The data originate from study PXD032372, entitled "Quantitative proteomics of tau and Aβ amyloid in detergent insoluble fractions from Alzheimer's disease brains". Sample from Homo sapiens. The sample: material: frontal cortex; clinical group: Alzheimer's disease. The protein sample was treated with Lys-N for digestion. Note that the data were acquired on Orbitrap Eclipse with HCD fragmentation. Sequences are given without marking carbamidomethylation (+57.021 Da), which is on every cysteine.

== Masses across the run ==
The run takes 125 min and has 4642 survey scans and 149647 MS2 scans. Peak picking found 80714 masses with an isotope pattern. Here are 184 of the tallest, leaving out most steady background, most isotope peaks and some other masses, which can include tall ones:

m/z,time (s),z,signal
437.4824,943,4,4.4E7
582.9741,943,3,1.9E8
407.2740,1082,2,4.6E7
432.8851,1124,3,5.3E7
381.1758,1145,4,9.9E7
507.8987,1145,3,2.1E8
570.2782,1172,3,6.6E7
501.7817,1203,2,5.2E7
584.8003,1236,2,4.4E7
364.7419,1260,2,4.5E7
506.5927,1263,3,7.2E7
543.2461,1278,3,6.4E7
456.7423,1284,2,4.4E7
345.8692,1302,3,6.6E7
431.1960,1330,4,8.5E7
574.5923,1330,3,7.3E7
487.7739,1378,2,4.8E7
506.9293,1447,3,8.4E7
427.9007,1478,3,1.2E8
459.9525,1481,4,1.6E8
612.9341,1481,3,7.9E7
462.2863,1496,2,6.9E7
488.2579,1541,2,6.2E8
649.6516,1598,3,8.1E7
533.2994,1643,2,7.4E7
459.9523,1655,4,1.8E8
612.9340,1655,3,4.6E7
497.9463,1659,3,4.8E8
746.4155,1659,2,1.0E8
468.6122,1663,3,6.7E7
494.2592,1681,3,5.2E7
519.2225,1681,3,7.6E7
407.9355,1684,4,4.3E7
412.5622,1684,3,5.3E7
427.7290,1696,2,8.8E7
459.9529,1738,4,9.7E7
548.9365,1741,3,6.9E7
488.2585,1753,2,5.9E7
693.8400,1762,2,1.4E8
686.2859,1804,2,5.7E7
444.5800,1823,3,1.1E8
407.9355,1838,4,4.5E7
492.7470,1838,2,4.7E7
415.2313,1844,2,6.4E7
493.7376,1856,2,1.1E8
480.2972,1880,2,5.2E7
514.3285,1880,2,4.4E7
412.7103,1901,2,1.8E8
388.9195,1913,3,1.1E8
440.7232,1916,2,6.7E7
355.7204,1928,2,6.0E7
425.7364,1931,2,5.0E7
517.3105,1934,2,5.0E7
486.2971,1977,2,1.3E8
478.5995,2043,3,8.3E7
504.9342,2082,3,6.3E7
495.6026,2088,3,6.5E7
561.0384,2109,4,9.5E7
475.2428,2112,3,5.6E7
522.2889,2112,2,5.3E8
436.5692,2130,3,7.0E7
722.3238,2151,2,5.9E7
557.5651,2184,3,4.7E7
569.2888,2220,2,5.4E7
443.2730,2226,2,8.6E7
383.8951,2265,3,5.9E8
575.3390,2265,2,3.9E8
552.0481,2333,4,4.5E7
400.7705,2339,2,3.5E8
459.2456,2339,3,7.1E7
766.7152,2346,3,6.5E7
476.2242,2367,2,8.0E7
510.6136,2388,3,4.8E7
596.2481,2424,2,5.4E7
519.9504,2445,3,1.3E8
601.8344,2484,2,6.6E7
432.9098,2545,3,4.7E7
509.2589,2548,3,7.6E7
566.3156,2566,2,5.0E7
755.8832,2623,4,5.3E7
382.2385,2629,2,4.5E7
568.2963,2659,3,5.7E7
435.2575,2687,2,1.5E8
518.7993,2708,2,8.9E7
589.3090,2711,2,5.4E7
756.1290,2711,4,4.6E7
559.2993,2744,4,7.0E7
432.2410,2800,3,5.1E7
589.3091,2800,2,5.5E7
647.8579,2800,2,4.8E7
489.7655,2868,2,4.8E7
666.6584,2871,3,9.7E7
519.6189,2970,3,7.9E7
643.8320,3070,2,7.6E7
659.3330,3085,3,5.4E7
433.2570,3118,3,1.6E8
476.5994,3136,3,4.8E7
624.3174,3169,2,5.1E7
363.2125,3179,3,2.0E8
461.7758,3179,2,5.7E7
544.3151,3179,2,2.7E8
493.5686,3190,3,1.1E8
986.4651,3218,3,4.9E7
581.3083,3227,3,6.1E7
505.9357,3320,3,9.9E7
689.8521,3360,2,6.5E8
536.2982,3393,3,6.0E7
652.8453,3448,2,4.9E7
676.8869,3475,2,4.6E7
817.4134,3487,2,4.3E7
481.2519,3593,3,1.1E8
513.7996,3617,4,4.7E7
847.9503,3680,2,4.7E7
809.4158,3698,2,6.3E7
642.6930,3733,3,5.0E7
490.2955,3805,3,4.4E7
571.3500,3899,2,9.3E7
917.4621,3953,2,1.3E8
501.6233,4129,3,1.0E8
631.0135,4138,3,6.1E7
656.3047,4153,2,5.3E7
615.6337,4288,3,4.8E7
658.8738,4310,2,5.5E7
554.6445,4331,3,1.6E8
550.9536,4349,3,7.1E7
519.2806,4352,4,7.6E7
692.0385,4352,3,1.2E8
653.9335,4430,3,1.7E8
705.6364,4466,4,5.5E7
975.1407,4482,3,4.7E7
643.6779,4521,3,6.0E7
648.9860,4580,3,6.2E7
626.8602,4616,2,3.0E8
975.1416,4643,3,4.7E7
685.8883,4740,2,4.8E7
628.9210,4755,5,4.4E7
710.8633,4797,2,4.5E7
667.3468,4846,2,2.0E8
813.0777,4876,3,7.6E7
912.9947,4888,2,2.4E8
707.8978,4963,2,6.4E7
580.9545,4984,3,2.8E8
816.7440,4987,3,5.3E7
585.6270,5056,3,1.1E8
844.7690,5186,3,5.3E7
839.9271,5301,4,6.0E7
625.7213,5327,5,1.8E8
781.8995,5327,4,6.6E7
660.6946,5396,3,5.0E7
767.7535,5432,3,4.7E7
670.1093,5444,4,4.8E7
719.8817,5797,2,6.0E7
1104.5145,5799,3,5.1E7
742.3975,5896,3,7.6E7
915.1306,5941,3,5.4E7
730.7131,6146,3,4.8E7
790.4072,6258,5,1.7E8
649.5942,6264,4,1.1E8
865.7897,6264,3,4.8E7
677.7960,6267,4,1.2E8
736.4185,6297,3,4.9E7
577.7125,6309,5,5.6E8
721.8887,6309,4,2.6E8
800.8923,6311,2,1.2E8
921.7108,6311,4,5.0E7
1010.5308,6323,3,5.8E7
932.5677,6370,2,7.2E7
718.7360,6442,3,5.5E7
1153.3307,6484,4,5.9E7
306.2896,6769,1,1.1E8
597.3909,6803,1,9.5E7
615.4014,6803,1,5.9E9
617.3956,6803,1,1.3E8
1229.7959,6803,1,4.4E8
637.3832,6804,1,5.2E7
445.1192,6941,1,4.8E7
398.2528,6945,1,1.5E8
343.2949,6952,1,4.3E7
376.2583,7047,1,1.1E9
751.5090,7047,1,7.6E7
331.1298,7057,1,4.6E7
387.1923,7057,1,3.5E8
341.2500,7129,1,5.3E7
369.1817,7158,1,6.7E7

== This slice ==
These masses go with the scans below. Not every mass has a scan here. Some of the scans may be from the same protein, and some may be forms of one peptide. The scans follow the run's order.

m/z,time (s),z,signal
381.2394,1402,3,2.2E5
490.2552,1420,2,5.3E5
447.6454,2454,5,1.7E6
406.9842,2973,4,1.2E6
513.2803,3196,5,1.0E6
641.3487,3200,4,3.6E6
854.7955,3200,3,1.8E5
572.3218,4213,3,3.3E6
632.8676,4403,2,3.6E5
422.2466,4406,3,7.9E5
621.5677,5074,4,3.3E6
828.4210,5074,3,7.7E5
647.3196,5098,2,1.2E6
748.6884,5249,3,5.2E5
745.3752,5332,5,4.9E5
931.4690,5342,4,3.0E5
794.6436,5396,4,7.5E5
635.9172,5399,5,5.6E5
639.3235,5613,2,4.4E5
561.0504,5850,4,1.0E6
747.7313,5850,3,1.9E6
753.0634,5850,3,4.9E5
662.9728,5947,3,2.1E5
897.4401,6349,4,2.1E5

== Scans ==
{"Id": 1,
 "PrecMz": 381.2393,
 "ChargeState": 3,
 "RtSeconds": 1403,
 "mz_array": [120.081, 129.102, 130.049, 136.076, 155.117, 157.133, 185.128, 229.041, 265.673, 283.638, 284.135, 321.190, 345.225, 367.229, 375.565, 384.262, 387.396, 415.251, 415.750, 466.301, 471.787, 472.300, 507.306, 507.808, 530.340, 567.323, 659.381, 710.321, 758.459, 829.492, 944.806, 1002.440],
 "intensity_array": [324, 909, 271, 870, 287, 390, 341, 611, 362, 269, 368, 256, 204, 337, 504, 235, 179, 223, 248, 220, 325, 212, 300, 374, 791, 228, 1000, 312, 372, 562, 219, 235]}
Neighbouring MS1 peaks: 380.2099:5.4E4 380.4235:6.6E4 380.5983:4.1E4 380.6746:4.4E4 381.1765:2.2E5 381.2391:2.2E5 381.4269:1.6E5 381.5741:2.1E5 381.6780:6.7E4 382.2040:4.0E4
Assignments: 157.13 is internal AL-CO; 185.13 is internal AL; 265.67 is y5^2+; 321.19 is y6-H2O^2+; 345.23 is y3; 367.23 is b4-NH3; 375.57 is precursor-NH3^3+; 384.26 is b4; 415.25 is y8^2+; 466.30 is b5-NH3; 471.79 is y9^2+; 507.31 is y10^2+; 507.81 is y10^2+ isotope; 530.34 is y5; 659.38 is y6; 758.46 is y7; 829.49 is y8
Call: KALAVEGKRIG
Probability correct: 99%

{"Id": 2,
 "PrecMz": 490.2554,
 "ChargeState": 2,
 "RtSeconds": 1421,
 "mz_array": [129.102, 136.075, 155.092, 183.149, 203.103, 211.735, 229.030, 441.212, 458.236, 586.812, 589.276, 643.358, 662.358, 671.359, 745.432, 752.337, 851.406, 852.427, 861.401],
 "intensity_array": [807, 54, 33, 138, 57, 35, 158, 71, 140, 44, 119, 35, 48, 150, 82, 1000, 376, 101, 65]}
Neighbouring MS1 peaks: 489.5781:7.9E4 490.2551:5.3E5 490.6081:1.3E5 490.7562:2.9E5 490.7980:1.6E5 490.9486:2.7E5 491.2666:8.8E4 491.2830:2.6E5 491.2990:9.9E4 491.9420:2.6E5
Assignments: 136.08 is Y immonium; 441.21 is y4-NH3; 458.24 is y4; 589.28 is y5; 752.34 is y6; 851.41 is y7
Call: KVYMPREG
Probability correct: 98%

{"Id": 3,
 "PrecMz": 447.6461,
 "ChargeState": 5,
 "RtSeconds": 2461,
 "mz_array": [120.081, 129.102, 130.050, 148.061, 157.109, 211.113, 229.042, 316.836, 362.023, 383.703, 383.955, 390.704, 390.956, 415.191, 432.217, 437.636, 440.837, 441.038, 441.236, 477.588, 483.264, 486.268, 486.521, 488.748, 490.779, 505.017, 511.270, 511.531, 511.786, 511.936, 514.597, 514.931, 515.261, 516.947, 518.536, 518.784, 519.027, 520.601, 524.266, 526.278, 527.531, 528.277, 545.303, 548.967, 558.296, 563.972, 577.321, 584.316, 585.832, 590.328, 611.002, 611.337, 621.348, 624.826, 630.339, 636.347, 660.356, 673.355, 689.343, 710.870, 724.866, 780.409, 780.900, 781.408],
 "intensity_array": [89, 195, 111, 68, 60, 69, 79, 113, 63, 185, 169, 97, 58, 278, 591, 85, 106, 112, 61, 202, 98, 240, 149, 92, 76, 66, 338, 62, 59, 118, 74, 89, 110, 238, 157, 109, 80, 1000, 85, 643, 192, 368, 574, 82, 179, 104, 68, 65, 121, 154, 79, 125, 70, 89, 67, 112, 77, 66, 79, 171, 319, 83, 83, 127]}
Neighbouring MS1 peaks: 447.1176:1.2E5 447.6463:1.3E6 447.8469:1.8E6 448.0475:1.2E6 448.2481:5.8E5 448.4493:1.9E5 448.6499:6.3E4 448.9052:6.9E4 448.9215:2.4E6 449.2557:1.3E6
Assignments: 130.05 is y1-H2O; 148.06 is y1; 415.19 is y3-NH3; 432.22 is y3; 483.26 is b12^3+; 488.75 is b8-NH3^2+; 524.27 is b9-NH3^2+; 526.28 is b13^3+; 528.28 is y4-NH3; 545.30 is y4; 563.97 is b14^3+; 577.32 is y9-NH3^2+; 585.83 is y9^2+; 590.33 is y14^3+; 621.35 is y10^2+; 780.41 is b13-NH3^2+
Call: KAEHERELALRNELIRQE
Probability correct: 90%

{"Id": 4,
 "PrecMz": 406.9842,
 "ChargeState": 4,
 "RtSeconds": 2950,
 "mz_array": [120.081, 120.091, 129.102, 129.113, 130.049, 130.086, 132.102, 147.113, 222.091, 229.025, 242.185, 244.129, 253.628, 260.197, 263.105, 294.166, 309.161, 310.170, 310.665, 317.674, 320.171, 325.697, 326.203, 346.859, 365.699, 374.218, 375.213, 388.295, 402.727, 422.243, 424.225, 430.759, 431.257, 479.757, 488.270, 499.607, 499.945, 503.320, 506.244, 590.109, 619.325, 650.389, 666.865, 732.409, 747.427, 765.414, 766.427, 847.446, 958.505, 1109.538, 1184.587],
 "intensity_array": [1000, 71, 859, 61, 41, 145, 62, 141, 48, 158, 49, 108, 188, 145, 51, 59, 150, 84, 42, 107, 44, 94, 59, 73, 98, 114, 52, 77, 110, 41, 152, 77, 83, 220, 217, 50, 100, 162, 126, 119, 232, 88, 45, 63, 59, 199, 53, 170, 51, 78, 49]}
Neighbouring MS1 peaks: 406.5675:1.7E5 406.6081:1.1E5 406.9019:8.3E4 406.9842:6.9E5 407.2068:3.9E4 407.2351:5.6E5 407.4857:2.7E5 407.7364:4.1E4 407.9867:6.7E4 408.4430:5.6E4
Assignments: 120.08 is F immonium; 129.10 is y1-H2O; 129.11 is R immonium; 130.09 is y1-NH3; 147.11 is y1; 242.19 is y2-H2O; 244.13 is internal DK; 260.20 is y2; 263.11 is internal DF; 294.17 is internal HR; 309.16 is b5-NH3^2+; 317.67 is b5^2+; 325.70 is y5^2+; 365.70 is b6-NH3^2+; 374.22 is b6^2+; 388.30 is y3; 402.73 is precursor-NH3^4+; 422.24 is b7-NH3^2+; 430.76 is b7^2+; 431.26 is b7^2+ isotope; 479.76 is b8-NH3^2+; 488.27 is b8^2+; 499.61 is y12^3+; 503.32 is y4; 506.24 is internal HRPD; 619.33 is b10^2+; 650.39 is y5; 747.43 is b6; 765.41 is y6; 958.51 is b8-NH3
Call: KHRPDLIDFDKLK
Probability correct: 99%

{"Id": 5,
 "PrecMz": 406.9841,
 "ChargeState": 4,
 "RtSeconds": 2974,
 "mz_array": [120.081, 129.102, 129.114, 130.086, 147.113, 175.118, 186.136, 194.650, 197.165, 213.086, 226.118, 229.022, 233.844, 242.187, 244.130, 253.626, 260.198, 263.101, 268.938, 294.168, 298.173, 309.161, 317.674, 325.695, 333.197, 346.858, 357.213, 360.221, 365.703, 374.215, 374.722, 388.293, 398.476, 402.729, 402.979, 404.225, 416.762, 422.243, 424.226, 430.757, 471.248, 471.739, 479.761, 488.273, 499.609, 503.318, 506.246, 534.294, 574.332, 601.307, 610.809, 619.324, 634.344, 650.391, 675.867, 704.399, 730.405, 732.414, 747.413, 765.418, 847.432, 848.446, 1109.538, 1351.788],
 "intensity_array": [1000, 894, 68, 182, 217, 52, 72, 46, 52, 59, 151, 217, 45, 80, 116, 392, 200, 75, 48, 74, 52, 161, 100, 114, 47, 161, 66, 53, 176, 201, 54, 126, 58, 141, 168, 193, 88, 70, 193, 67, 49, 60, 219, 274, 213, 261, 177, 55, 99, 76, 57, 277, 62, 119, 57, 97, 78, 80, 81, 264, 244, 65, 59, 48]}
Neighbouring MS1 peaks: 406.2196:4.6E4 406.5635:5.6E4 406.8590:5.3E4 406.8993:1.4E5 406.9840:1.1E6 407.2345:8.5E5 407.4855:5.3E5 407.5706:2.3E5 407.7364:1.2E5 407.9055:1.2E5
Same precursor as scan 4 and at about the same time. The peaks in common include that scan's y1, y2, y3, y4, y5, y5^2+, y6 and y12^3+.
Assignments: 120.08 is F immonium; 129.10 is y1-H2O; 129.11 is R immonium; 130.09 is y1-NH3; 147.11 is y1; 186.14 is y3-NH3^2+; 194.65 is y3^2+; 213.09 is internal PD; 242.19 is y2-H2O; 244.13 is internal DK; 260.20 is y2; 263.10 is internal DF; 294.17 is internal HR; 309.16 is b5-NH3^2+; 317.67 is b5^2+; 325.70 is y5^2+; 357.21 is internal DKL; 365.70 is b6-NH3^2+; 374.22 is b6^2+; 388.29 is y3; 402.73 is precursor-NH3^4+; 402.98 is precursor-NH3^4+ isotope; 422.24 is b7-NH3^2+; 430.76 is b7^2+; 479.76 is b8-NH3^2+; 488.27 is b8^2+; 499.61 is y12^3+; 503.32 is y4; 506.25 is internal HRPD; 610.81 is b10-NH3^2+; 619.32 is b10^2+; 634.34 is b5; 650.39 is y5; 730.41 is b6-NH3; 747.41 is b6; 765.42 is y6
Call: KHRPDLIDFDKLK
Probability correct: 99%
Looks chimeric with: KYLELGITQR [z=3] - 175.12 is y1; 404.23 is y3; 534.29 is b4; 574.33 is y5; 704.40 is b6

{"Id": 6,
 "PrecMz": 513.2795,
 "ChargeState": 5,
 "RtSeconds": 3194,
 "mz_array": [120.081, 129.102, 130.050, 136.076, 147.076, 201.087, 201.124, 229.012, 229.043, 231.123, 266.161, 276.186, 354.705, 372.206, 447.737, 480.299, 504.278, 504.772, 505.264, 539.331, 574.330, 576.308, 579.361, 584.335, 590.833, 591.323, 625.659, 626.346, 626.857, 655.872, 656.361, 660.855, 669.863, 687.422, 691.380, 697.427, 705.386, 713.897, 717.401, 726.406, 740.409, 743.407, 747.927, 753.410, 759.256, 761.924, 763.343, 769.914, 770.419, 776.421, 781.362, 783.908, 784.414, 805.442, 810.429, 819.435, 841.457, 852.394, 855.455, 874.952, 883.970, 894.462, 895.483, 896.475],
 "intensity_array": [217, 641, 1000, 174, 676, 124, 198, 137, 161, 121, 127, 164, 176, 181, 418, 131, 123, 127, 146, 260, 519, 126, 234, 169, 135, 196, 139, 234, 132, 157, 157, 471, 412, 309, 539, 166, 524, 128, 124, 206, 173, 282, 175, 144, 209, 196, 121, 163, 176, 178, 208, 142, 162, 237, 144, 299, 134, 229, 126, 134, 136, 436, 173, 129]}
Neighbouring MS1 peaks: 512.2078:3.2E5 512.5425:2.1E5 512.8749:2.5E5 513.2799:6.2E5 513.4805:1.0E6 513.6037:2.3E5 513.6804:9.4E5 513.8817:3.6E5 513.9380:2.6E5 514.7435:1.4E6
Assignments: 130.05 is y1-NH3; 147.08 is y1; 201.09 is y2-NH3; 266.16 is b2; 354.71 is b6^2+; 447.74 is b8^2+; 504.28 is b9^2+; 579.36 is b5; 691.38 is b6-NH3; 894.46 is b8
Call: KHTLVEADIGIQAERVRGVNASAQ
Probability correct: 90%

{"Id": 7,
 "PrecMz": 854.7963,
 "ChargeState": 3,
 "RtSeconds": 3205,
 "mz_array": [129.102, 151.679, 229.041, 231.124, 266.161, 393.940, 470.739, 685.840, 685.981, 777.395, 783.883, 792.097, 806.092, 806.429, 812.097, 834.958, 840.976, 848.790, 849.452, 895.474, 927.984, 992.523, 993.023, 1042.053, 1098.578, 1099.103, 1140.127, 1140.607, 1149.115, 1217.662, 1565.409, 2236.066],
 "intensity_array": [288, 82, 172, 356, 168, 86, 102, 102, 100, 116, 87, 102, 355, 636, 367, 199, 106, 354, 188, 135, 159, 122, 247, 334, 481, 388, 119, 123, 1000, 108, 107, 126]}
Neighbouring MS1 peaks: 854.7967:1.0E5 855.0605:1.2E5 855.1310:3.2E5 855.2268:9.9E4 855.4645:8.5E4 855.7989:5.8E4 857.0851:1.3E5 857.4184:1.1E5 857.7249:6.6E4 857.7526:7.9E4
Assignments: 266.16 is b2; 812.10 is y23^3+; 834.96 is y16^2+; 848.79 is precursor-H2O^3+; 927.98 is y18^2+; 992.52 is y19^2+; 993.02 is y19^2+ isotope; 1042.05 is y20^2+; 1098.58 is y21^2+; 1140.13 is y22-H2O^2+; 1140.61 is y22-NH3^2+; 1149.12 is y22^2+; 1217.66 is y23^2+
Call: KHTLVEADIGIQAERVRGVNASAQ
Probability correct: 90%

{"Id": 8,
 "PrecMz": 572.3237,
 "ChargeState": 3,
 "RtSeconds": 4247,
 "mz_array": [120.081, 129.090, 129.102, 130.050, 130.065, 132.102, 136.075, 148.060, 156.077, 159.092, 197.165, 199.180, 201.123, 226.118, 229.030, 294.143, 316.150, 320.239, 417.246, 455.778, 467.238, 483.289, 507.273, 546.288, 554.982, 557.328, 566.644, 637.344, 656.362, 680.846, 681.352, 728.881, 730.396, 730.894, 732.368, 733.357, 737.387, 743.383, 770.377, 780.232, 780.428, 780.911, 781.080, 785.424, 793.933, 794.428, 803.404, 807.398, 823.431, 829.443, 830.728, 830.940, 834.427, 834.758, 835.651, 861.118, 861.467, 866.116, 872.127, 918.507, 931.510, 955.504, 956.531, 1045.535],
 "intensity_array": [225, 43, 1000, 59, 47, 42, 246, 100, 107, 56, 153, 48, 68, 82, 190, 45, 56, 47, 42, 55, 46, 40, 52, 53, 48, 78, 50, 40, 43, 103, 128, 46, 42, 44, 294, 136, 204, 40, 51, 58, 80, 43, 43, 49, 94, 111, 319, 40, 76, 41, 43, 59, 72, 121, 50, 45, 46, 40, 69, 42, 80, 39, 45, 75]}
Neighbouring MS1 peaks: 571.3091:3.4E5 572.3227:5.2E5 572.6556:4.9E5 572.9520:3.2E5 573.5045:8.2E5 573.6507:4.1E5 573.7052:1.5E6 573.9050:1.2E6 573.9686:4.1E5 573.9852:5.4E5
Assignments: 130.05 is y1-H2O; 148.06 is y1; 159.09 is W immonium; 316.15 is internal ISD; 417.25 is y3; 483.29 is b9-H2O^2+; 546.29 is y4; 557.33 is b5; 566.64 is precursor-NH3^3+; 680.85 is y11^2+; 681.35 is y11^2+ isotope; 728.88 is y12-NH3^2+; 732.37 is y5; 737.39 is y12^2+; 785.42 is y13-NH3^2+; 793.93 is y13^2+; 794.43 is y13^2+ isotope; 803.40 is y6; 1045.54 is y8
Call: KLISDINKAWERLE
Probability correct: 90%

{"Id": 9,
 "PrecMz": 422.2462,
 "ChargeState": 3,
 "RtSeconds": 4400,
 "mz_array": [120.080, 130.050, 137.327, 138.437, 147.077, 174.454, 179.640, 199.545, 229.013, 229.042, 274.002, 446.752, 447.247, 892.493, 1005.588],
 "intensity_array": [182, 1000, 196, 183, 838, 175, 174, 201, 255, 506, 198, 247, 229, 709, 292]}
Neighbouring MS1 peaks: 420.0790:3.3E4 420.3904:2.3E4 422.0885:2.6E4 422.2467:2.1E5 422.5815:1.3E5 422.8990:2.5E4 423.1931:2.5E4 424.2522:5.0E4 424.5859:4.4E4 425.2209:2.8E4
Assignments: 130.05 is y1-NH3; 147.08 is y1; 446.75 is b8^2+; 892.49 is b8; 1005.59 is b9
Call: KHLLGVEDLLQ
Probability correct: 90%

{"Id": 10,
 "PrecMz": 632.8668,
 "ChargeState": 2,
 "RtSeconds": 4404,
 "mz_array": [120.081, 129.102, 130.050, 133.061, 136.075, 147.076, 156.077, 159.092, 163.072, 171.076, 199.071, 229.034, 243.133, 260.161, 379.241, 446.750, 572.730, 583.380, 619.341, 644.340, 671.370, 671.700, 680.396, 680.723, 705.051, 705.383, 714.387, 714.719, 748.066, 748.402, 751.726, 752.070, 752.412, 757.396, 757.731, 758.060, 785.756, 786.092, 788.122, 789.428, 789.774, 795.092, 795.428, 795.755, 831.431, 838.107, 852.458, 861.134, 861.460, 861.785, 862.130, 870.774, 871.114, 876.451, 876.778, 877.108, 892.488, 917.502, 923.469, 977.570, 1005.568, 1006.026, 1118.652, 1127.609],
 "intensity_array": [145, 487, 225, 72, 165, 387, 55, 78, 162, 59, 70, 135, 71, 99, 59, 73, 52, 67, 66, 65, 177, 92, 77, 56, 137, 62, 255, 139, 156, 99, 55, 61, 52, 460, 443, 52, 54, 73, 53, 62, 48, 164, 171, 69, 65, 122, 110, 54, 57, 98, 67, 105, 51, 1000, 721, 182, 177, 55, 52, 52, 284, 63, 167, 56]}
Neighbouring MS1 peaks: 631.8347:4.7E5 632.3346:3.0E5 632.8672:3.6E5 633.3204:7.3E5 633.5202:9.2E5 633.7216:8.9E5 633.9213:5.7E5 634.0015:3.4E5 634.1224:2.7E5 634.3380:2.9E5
The same neutral mass as scan 9, in a different charge state and at about the same time. The peaks in common include that scan's b8, b8^2+, b9 and y1.
Assignments: 130.05 is y1-NH3; 147.08 is y1; 243.13 is y2-NH3; 260.16 is y2; 379.24 is b3; 446.75 is b8^2+; 892.49 is b8; 977.57 is a9; 1005.57 is b9; 1118.65 is b10
Call: KHLLGVEDLLQ
Probability correct: 90%

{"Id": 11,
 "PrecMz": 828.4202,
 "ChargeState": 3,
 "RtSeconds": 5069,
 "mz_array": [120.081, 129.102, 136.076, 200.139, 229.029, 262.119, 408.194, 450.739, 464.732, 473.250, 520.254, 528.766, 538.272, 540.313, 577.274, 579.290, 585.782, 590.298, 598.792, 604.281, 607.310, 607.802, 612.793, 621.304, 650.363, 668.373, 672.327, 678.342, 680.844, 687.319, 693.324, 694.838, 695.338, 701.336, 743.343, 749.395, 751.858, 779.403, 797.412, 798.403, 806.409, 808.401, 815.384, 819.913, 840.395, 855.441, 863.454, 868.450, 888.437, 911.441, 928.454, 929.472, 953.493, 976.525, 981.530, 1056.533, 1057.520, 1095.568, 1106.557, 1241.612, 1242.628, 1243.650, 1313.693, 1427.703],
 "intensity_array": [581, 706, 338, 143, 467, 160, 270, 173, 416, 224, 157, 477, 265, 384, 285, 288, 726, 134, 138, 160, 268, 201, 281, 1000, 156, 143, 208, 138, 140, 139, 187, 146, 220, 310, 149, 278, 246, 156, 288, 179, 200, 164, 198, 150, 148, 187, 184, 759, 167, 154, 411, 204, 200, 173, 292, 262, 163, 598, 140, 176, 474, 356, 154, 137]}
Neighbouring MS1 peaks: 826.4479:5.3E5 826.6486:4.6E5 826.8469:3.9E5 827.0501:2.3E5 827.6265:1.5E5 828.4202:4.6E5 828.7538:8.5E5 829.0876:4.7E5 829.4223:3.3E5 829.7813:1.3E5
Assignments: 120.08 is F immonium; 136.08 is Y immonium; 262.12 is internal FN; 408.19 is b7^2+; 464.73 is b8^2+; 520.25 is b5-H2O; 528.77 is b9^2+; 538.27 is b5; 540.31 is y5; 577.27 is b10-NH3^2+; 585.78 is b10^2+; 612.79 is b11-NH3^2+; 621.30 is b11^2+; 650.36 is y6-H2O; 668.37 is y6; 694.84 is b12^2+; 695.34 is b12^2+ isotope; 701.34 is b6; 743.34 is b13-NH3^2+; 751.86 is b13^2+; 779.40 is y7-H2O; 797.41 is y7; 808.40 is b14^2+; 815.38 is b7; 868.45 is y8; 911.44 is b8-NH3; 928.45 is b8; 981.53 is y9; 1056.53 is b9; 1095.57 is y10; 1241.61 is b11; 1242.63 is y11; 1313.69 is y12; 1427.70 is y13
Call: KSNAHYNLQNAFNLAEQHLGLT
Probability correct: 99%

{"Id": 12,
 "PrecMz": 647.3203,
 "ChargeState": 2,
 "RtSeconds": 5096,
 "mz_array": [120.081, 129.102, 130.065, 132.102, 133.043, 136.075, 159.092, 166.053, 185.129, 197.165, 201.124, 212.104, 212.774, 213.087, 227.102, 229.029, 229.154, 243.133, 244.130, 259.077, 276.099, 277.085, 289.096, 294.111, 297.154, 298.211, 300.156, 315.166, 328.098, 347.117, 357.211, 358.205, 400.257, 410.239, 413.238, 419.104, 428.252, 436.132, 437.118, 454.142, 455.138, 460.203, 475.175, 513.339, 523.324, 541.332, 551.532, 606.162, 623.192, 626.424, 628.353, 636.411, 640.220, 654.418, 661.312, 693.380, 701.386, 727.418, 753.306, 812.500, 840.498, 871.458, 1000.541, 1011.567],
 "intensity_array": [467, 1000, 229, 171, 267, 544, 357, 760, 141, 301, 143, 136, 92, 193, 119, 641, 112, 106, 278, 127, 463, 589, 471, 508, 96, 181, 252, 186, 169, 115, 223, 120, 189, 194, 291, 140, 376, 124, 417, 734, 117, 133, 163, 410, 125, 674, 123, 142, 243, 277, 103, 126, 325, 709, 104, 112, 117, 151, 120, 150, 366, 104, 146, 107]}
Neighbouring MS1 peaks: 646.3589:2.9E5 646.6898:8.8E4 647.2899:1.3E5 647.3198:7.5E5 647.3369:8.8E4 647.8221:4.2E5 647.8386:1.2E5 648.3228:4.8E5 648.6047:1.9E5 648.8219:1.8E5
Assignments: 133.04 is C(cam) immonium; 159.09 is W immonium; 166.05 is y1; 185.13 is internal AL; 227.10 is b2-NH3; 244.13 is b2; 276.10 is y2-H2O; 277.09 is y2-NH3; 289.10 is internal CQ; 294.11 is y2; 297.15 is b3-H2O; 298.21 is internal ALL; 300.16 is internal DAL; 315.17 is b3; 347.12 is internal WC; 400.26 is a4; 410.24 is b4-H2O; 413.24 is internal DALL; 428.25 is b4; 436.13 is y3-H2O; 437.12 is y3-NH3; 454.14 is y3; 460.20 is internal LWC; 475.18 is internal WCQ; 513.34 is a5; 523.32 is b5-H2O; 541.33 is b5; 623.19 is y4-NH3; 626.42 is a6; 636.41 is b6-H2O; 640.22 is y4; 654.42 is b6; 753.31 is y5; 812.50 is a7; 840.50 is b7
Call: KDALLLWCQM[Oxidation]
Probability correct: 99%

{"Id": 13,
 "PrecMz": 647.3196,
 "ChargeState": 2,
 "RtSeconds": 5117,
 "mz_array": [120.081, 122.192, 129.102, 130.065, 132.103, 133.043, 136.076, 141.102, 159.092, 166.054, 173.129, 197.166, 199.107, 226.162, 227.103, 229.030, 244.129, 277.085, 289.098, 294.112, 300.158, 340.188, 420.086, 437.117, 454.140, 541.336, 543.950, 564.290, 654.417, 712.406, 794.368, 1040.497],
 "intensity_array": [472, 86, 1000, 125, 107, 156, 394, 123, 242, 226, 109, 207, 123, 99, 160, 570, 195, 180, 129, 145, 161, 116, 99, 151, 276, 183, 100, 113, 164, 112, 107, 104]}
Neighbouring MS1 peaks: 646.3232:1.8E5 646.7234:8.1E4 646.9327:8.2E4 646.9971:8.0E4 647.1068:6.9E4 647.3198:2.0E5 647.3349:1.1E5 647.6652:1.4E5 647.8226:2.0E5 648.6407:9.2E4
Same precursor as scan 12 and at about the same time. Recurring here: scan 12's b2, b5, b6, y1, y2 and y3.
Assignments: 133.04 is C(cam) immonium; 159.09 is W immonium; 166.05 is y1; 227.10 is b2-NH3; 244.13 is b2; 277.09 is y2-NH3; 294.11 is y2; 437.12 is y3-NH3; 454.14 is y3; 541.34 is b5; 654.42 is b6
Call: KDALLLWCQM[Oxidation]
Probability correct: 99%

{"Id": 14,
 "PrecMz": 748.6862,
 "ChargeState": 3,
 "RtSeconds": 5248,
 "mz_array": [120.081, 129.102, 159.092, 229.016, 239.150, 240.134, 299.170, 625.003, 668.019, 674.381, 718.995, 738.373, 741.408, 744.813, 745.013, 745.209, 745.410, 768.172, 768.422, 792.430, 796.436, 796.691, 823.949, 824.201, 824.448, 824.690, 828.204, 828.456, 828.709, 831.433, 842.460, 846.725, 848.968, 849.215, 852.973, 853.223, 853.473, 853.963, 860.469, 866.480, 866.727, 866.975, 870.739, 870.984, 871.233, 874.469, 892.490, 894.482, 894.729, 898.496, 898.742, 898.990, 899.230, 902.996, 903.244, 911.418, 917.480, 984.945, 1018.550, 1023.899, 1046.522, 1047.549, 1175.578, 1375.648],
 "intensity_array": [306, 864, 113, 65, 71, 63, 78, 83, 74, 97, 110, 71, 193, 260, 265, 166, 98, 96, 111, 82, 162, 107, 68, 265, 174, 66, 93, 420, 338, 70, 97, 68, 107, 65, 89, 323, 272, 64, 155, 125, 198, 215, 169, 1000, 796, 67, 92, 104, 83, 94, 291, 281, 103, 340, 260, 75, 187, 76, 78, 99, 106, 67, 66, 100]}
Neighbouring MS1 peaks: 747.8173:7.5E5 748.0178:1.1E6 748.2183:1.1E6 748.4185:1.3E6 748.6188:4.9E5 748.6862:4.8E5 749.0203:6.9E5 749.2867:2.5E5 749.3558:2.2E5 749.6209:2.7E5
Assignments: 120.08 is F immonium; 159.09 is W immonium; 674.38 is y5; 738.37 is b5; 842.46 is y6-H2O; 860.47 is y6; 911.42 is y14^2+; 917.48 is y7; 984.95 is b15^2+; 1046.52 is y8; 1175.58 is y9; 1375.65 is y11
Call: KFFWEMAEEEGWIREKE
Probability correct: 90%

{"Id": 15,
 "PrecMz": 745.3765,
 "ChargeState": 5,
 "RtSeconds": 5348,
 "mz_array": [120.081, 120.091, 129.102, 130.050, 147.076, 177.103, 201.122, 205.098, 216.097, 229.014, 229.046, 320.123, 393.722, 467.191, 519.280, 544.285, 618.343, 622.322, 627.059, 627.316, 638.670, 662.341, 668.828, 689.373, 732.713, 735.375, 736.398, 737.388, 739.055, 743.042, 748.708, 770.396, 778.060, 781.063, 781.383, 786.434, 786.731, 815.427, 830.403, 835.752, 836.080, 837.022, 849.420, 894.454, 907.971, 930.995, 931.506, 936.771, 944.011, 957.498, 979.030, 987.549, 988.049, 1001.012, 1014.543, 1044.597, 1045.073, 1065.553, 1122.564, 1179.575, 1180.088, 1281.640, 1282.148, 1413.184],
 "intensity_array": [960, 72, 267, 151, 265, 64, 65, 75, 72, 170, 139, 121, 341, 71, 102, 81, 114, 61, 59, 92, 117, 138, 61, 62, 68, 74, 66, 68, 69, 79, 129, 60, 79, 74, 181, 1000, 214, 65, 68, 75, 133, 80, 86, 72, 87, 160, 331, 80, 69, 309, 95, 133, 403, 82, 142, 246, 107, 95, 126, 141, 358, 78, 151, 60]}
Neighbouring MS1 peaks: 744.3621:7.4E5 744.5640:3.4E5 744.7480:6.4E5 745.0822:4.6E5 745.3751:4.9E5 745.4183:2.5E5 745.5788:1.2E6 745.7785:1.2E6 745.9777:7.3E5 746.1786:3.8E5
Assignments: 120.08 is F immonium; 129.10 is y1-H2O; 177.10 is internal FG-CO; 201.12 is internal LS; 205.10 is internal FG; 216.10 is internal SQ; 320.12 is internal GFD; 393.72 is y8^2+; 467.19 is internal FGFD; 519.28 is y5; 544.29 is b9^2+; 618.34 is y6; 638.67 is b16^3+; 689.37 is y7; 748.71 is b19^3+; 770.40 is b7-H2O; 786.43 is y8; 786.73 is b20^3+; 835.75 is b21^3+; 836.08 is b21^3+ isotope; 907.97 is b15^2+; 957.50 is b16^2+; 1001.01 is b17^2+; 1014.54 is y10; 1122.56 is b19^2+; 1179.58 is b20^2+; 1281.64 is b22^2+; 1282.15 is b22^2+ isotope
Call: KAAMRETWLSENQRLVSQDNFGFDLPAVEAATK
Probability correct: 90%

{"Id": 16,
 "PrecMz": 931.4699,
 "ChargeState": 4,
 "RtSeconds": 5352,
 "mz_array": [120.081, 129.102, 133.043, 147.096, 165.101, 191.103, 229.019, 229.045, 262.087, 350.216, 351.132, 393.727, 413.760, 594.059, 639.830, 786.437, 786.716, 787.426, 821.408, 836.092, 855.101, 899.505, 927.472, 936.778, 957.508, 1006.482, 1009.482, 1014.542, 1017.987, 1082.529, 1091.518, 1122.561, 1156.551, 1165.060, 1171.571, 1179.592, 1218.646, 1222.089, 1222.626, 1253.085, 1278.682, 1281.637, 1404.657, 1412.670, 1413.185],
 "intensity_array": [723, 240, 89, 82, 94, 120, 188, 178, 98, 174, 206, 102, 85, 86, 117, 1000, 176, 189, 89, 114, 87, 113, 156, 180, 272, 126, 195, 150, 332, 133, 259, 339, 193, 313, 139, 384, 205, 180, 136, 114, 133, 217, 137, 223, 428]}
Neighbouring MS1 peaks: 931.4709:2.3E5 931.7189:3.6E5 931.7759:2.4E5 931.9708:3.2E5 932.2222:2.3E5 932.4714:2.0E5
Same neutral mass as scan 15, at another charge and at about the same time. Recurring here: that scan's b16^2+, b19^2+, b20^2+, b20^3+, b22^2+, y8, y8^2+ and y10.
Assignments: 120.08 is F immonium; 129.10 is y1-H2O; 393.73 is y8^2+; 786.44 is y8; 786.72 is b20^3+; 899.51 is y9; 957.51 is b16^2+; 1014.54 is y10; 1122.56 is b19^2+; 1179.59 is b20^2+; 1218.65 is y12; 1281.64 is b22^2+; 1412.67 is b24^2+
Call: KAAMRETWLSENQRLVSQDNFGFDLPAVEAATK
Probability correct: 90%

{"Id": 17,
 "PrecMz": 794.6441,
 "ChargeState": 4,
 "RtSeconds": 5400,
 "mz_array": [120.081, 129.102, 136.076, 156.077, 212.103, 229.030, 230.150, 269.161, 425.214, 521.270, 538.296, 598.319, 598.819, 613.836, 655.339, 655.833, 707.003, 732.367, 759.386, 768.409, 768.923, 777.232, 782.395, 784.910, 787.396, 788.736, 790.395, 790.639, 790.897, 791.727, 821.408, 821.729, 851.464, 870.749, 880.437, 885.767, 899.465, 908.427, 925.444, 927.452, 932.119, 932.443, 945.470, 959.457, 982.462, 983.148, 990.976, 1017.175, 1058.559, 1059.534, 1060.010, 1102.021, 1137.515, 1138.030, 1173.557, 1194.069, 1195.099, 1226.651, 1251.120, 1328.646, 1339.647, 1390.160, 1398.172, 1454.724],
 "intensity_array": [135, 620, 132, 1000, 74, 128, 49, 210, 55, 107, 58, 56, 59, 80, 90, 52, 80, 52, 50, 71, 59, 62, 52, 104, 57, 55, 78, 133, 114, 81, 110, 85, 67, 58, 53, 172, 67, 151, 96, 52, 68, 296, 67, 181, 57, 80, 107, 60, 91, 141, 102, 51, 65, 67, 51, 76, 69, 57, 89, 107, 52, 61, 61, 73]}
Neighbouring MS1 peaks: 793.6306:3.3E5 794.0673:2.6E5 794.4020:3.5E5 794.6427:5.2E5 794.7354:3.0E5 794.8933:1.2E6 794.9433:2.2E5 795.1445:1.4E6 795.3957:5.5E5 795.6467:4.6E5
Assignments: 120.08 is F immonium; 136.08 is Y immonium; 156.08 is y1; 212.10 is internal PN; 230.15 is b2; 269.16 is y2; 425.21 is internal PNVN; 521.27 is b5; 538.30 is internal PNVNI; 598.32 is b11^2+; 598.82 is b11^2+ isotope; 655.34 is b12^2+; 732.37 is b7; 768.41 is y7-NH3; 782.40 is y20^3+; 790.40 is precursor-NH3^4+; 790.64 is precursor-NH3^4+ isotope; 790.90 is precursor-NH3^4+ 2nd isotope; 821.41 is b22^3+; 885.77 is y23^3+; 908.43 is b24^3+; 925.44 is y16-NH3^2+; 927.45 is b9-H2O; 932.12 is b25^3+; 945.47 is b9; 982.46 is y17-NH3^2+; 990.98 is y17^2+; 1058.56 is b10; 1102.02 is b19^2+
Call: KTAGYPNVNIHNFTTSWRDGMAFNALIH
Probability correct: 99%

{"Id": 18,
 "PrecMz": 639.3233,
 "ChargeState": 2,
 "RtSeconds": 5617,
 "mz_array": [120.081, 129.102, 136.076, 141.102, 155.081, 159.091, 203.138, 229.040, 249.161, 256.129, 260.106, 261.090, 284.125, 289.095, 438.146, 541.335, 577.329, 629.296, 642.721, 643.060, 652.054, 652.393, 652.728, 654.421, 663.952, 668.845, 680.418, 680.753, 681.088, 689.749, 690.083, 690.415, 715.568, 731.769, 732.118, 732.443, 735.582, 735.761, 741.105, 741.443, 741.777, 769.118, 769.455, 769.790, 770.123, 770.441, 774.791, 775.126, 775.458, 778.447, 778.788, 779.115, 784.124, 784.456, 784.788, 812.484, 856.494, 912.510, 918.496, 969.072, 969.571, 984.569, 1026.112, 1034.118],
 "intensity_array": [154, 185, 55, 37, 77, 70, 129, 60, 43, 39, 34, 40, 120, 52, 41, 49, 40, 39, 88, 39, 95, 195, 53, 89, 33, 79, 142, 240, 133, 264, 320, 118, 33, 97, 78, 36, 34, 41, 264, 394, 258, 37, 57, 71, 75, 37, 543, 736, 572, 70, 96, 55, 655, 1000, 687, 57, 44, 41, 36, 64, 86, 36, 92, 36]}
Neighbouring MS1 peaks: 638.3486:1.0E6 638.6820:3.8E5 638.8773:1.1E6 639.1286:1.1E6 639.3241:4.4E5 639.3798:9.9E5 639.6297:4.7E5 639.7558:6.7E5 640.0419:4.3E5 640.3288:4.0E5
Relative to scan 13, the neutral mass is about 15.99 Da lighter. Recurring here: that scan's b5 and b6. Moved by the same mass: that scan's y3 to 438.15.
Assignments: 159.09 is W immonium; 260.11 is y2-H2O; 261.09 is y2-NH3; 438.15 is y3; 541.34 is b5; 654.42 is b6
Call: KDALLLWCQM
Probability correct: 90%

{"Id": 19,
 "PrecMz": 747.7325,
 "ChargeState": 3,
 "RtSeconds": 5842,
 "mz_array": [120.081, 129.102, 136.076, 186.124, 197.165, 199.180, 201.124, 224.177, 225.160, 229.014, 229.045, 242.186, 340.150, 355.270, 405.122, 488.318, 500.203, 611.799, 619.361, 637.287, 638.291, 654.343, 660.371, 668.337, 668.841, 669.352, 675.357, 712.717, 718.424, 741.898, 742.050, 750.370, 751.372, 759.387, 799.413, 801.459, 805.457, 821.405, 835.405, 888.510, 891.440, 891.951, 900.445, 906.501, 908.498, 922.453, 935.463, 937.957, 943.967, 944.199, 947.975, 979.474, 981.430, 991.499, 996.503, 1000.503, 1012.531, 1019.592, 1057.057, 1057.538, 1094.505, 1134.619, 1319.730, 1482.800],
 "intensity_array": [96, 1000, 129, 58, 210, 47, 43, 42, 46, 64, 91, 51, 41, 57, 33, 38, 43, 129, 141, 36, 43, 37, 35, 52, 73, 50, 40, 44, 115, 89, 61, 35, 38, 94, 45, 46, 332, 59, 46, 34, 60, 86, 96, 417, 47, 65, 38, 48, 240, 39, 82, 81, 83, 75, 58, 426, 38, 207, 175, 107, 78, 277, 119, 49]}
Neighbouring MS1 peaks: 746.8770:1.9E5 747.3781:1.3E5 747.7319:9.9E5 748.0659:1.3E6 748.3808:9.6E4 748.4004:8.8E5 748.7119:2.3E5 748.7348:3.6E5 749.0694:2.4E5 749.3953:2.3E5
Assignments: 136.08 is Y immonium; 186.12 is internal GK; 201.12 is y2-H2O; 224.18 is b2-H2O; 225.16 is b2-NH3; 242.19 is b2; 355.27 is b3; 405.12 is internal SSDD; 488.32 is y4; 611.80 is b11^2+; 619.36 is y5; 660.37 is y12^2+; 668.34 is b12^2+; 668.84 is b12^2+ isotope; 718.42 is y6; 741.90 is y13^2+; 742.05 is precursor-NH3^3+; 759.39 is b7; 799.41 is y14^2+; 805.46 is y7; 891.44 is y16-H2O^2+; 900.45 is y16^2+; 906.50 is y8; 922.45 is b8; 943.97 is y17^2+; 979.47 is b9; 991.50 is y18-H2O^2+; 1000.50 is y18^2+; 1019.59 is y9; 1057.06 is y19^2+; 1134.62 is y10; 1319.73 is y12; 1482.80 is y13
Call: KILSSDDYGKDLTSVMRLLS
Probability correct: 99%

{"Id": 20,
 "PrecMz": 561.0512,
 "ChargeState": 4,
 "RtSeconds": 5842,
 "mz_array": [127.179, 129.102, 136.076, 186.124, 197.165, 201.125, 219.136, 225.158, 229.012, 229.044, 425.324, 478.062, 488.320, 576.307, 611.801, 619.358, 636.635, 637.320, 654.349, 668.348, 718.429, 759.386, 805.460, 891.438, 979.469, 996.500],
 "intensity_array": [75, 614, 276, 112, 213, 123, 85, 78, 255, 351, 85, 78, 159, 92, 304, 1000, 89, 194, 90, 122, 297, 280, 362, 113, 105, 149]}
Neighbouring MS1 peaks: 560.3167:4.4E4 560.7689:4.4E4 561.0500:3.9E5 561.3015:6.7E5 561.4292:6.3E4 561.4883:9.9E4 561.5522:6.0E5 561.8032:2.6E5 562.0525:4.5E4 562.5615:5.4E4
The same neutral mass as scan 19, in a different charge state and at about the same time. Recurring here: that scan's b7, b9, b11^2+, b12^2+, y4, y5, y6 and y7.
Assignments: 136.08 is Y immonium; 186.12 is internal GK; 201.13 is y2-H2O; 219.14 is y2; 225.16 is b2-NH3; 488.32 is y4; 611.80 is b11^2+; 619.36 is y5; 637.32 is b17^3+; 668.35 is b12^2+; 718.43 is y6; 759.39 is b7; 805.46 is y7; 891.44 is y16-H2O^2+; 979.47 is b9
Call: KILSSDDYGKDLTSVMRLLS
Probability correct: 99%

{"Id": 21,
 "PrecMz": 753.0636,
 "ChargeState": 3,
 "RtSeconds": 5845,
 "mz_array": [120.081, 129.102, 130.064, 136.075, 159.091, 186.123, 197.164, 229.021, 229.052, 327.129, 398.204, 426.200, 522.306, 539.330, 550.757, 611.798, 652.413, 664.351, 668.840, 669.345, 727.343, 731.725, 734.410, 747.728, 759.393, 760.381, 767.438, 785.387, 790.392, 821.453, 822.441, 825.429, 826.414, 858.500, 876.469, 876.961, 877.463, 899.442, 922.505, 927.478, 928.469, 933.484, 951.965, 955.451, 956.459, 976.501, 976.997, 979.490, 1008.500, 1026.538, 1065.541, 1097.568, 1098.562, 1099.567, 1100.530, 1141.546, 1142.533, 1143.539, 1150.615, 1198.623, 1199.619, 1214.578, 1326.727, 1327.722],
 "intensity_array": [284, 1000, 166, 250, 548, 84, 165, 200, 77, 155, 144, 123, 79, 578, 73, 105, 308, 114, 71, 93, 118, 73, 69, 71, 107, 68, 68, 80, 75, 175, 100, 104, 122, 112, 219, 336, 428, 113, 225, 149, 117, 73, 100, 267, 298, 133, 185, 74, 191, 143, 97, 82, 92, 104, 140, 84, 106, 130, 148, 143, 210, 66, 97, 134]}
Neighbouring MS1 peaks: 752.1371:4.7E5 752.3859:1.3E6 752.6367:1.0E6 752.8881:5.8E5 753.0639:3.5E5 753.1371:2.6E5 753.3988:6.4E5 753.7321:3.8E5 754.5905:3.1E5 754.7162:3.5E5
Compared with scan 20, the neutral mass is about 15.99 Da heavier. The peaks in common include scan 20's b7, b9 and b11^2+. Shifted by that mass: that scan's y6 to 734.41, y7 to 821.45.
Assignments: 136.08 is Y immonium; 611.80 is b11^2+; 734.41 is y6; 759.39 is b7; 821.45 is y7; 858.50 is y8-CH4SO; 899.44 is y16-H2O^2+; 922.51 is y8; 951.97 is y17^2+; 976.50 is y18-CH4SO^2+; 977.00 is y18-CH4SO^2+ isotope; 979.49 is b9; 1008.50 is y18^2+; 1150.62 is y10
Call: KILSSDDYGKDLTSVM[Oxidation]RLLS
Probability correct: 90%

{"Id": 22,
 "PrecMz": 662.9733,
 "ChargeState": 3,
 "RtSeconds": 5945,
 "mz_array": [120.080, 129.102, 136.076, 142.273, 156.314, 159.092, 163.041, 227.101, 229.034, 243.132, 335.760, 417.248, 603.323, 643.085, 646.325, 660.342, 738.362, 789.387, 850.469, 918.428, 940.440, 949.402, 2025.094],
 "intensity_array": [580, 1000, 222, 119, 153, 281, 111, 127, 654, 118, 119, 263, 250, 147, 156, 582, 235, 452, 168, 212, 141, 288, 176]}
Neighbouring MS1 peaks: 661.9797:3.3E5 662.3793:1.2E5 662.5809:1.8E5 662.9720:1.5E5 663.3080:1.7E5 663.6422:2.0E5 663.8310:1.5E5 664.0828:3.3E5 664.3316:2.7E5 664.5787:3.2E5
Relative to scan 14, the neutral mass is about 257.14 Da lighter. Recurring here: scan 14's b5. Shifted by that mass: that scan's y5 to 417.25 (y3 here), y6 to 603.32 (y4 here), y7 to 660.34 (y5 here), y8 to 789.39 (y6 here), y9 to 918.43 (y7 here).
Assignments: 120.08 is F immonium; 159.09 is W immonium; 417.25 is y3; 603.32 is y4; 660.34 is y5; 738.36 is b5; 789.39 is y6; 918.43 is y7; 940.44 is b7
Call: KFFWEMAEEEGWIRE
Probability correct: 99%

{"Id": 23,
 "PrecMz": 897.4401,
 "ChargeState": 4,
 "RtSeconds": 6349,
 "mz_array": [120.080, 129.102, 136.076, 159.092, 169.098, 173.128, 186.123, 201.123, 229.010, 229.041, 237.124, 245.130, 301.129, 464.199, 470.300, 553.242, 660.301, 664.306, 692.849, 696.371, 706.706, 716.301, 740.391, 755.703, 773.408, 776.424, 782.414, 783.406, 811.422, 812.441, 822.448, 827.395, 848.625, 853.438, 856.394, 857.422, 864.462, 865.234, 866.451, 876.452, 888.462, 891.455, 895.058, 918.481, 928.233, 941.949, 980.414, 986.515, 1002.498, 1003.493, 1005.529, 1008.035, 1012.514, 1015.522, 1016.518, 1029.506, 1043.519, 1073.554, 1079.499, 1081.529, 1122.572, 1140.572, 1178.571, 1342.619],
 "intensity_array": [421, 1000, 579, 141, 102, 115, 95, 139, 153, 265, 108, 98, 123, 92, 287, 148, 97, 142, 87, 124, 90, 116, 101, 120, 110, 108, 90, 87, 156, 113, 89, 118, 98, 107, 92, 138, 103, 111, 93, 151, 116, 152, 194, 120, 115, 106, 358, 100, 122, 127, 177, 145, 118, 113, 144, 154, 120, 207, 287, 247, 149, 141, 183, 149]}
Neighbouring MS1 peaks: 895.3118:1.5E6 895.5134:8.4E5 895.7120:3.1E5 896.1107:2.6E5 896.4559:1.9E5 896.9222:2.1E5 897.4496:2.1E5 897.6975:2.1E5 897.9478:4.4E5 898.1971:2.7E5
Assignments: 120.08 is F immonium; 136.08 is Y immonium; 470.30 is b4; 553.24 is y4; 716.30 is y5; 811.42 is b7; 980.41 is y7; 1016.52 is b18^2+; 1079.50 is y8; 1178.57 is y9
Call: KLLDPEDISVDHPDEKSIITYVVTYYHYFS
Probability correct: 90%

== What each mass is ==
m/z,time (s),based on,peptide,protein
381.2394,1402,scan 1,KALAVEGKRIG,SPTBN1 (or a close relative)
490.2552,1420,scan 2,KVYMPREG,SPTBN1
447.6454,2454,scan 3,KAEHERELALRNELIRQE,SPTBN1
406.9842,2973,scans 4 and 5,KHRPDLIDFDKLK,SPTBN1 (or a close relative)
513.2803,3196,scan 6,KHTLVEADIGIQAERVRGVNASAQ,SPTBN1
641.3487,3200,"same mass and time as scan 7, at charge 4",KHTLVEADIGIQAERVRGVNASAQ,SPTBN1
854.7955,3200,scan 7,KHTLVEADIGIQAERVRGVNASAQ,SPTBN1
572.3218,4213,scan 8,KLISDINKAWERLE,SPTBN1
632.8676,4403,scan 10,KHLLGVEDLLQ,SPTBN1
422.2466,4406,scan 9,KHLLGVEDLLQ,SPTBN1
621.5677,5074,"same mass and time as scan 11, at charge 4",KSNAHYNLQNAFNLAEQHLGLT,SPTBN1
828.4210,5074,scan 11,KSNAHYNLQNAFNLAEQHLGLT,SPTBN1
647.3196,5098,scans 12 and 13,KDALLLWCQM[Oxidation],SPTBN1 (or a close relative)
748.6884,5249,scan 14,KFFWEMAEEEGWIREKE,SPTBN1
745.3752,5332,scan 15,KAAMRETWLSENQRLVSQDNFGFDLPAVEAATK,SPTBN1
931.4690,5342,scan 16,KAAMRETWLSENQRLVSQDNFGFDLPAVEAATK,SPTBN1
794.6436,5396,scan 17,KTAGYPNVNIHNFTTSWRDGMAFNALIH,SPTBN1
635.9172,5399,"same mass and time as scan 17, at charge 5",KTAGYPNVNIHNFTTSWRDGMAFNALIH,SPTBN1
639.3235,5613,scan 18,KDALLLWCQM,SPTBN1 (or a close relative)
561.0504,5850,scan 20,KILSSDDYGKDLTSVMRLLS,SPTBN1
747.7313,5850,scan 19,KILSSDDYGKDLTSVMRLLS,SPTBN1
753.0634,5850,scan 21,KILSSDDYGKDLTSVM[Oxidation]RLLS,SPTBN1
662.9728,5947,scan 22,KFFWEMAEEEGWIRE,SPTBN1
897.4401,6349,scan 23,KLLDPEDISVDHPDEKSIITYVVTYYHYFS,SPTBN1

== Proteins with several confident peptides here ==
- Scans 1, 2, 3, 4, 5, 6, 7, 8, 9, 10, 11, 12, 13, 14, 15, 16, 17, 18, 19, 20, 21, 22 and 23: 15 peptides of Spectrin beta chain, non-erythrocytic 1 (SPTBN1, Q01082). These scans cover residues 176-278, 281-291, 379-418, 430-462, 558-592 and 642-678 of its 2364 residues. 3 of the peptides could also come from a close relative.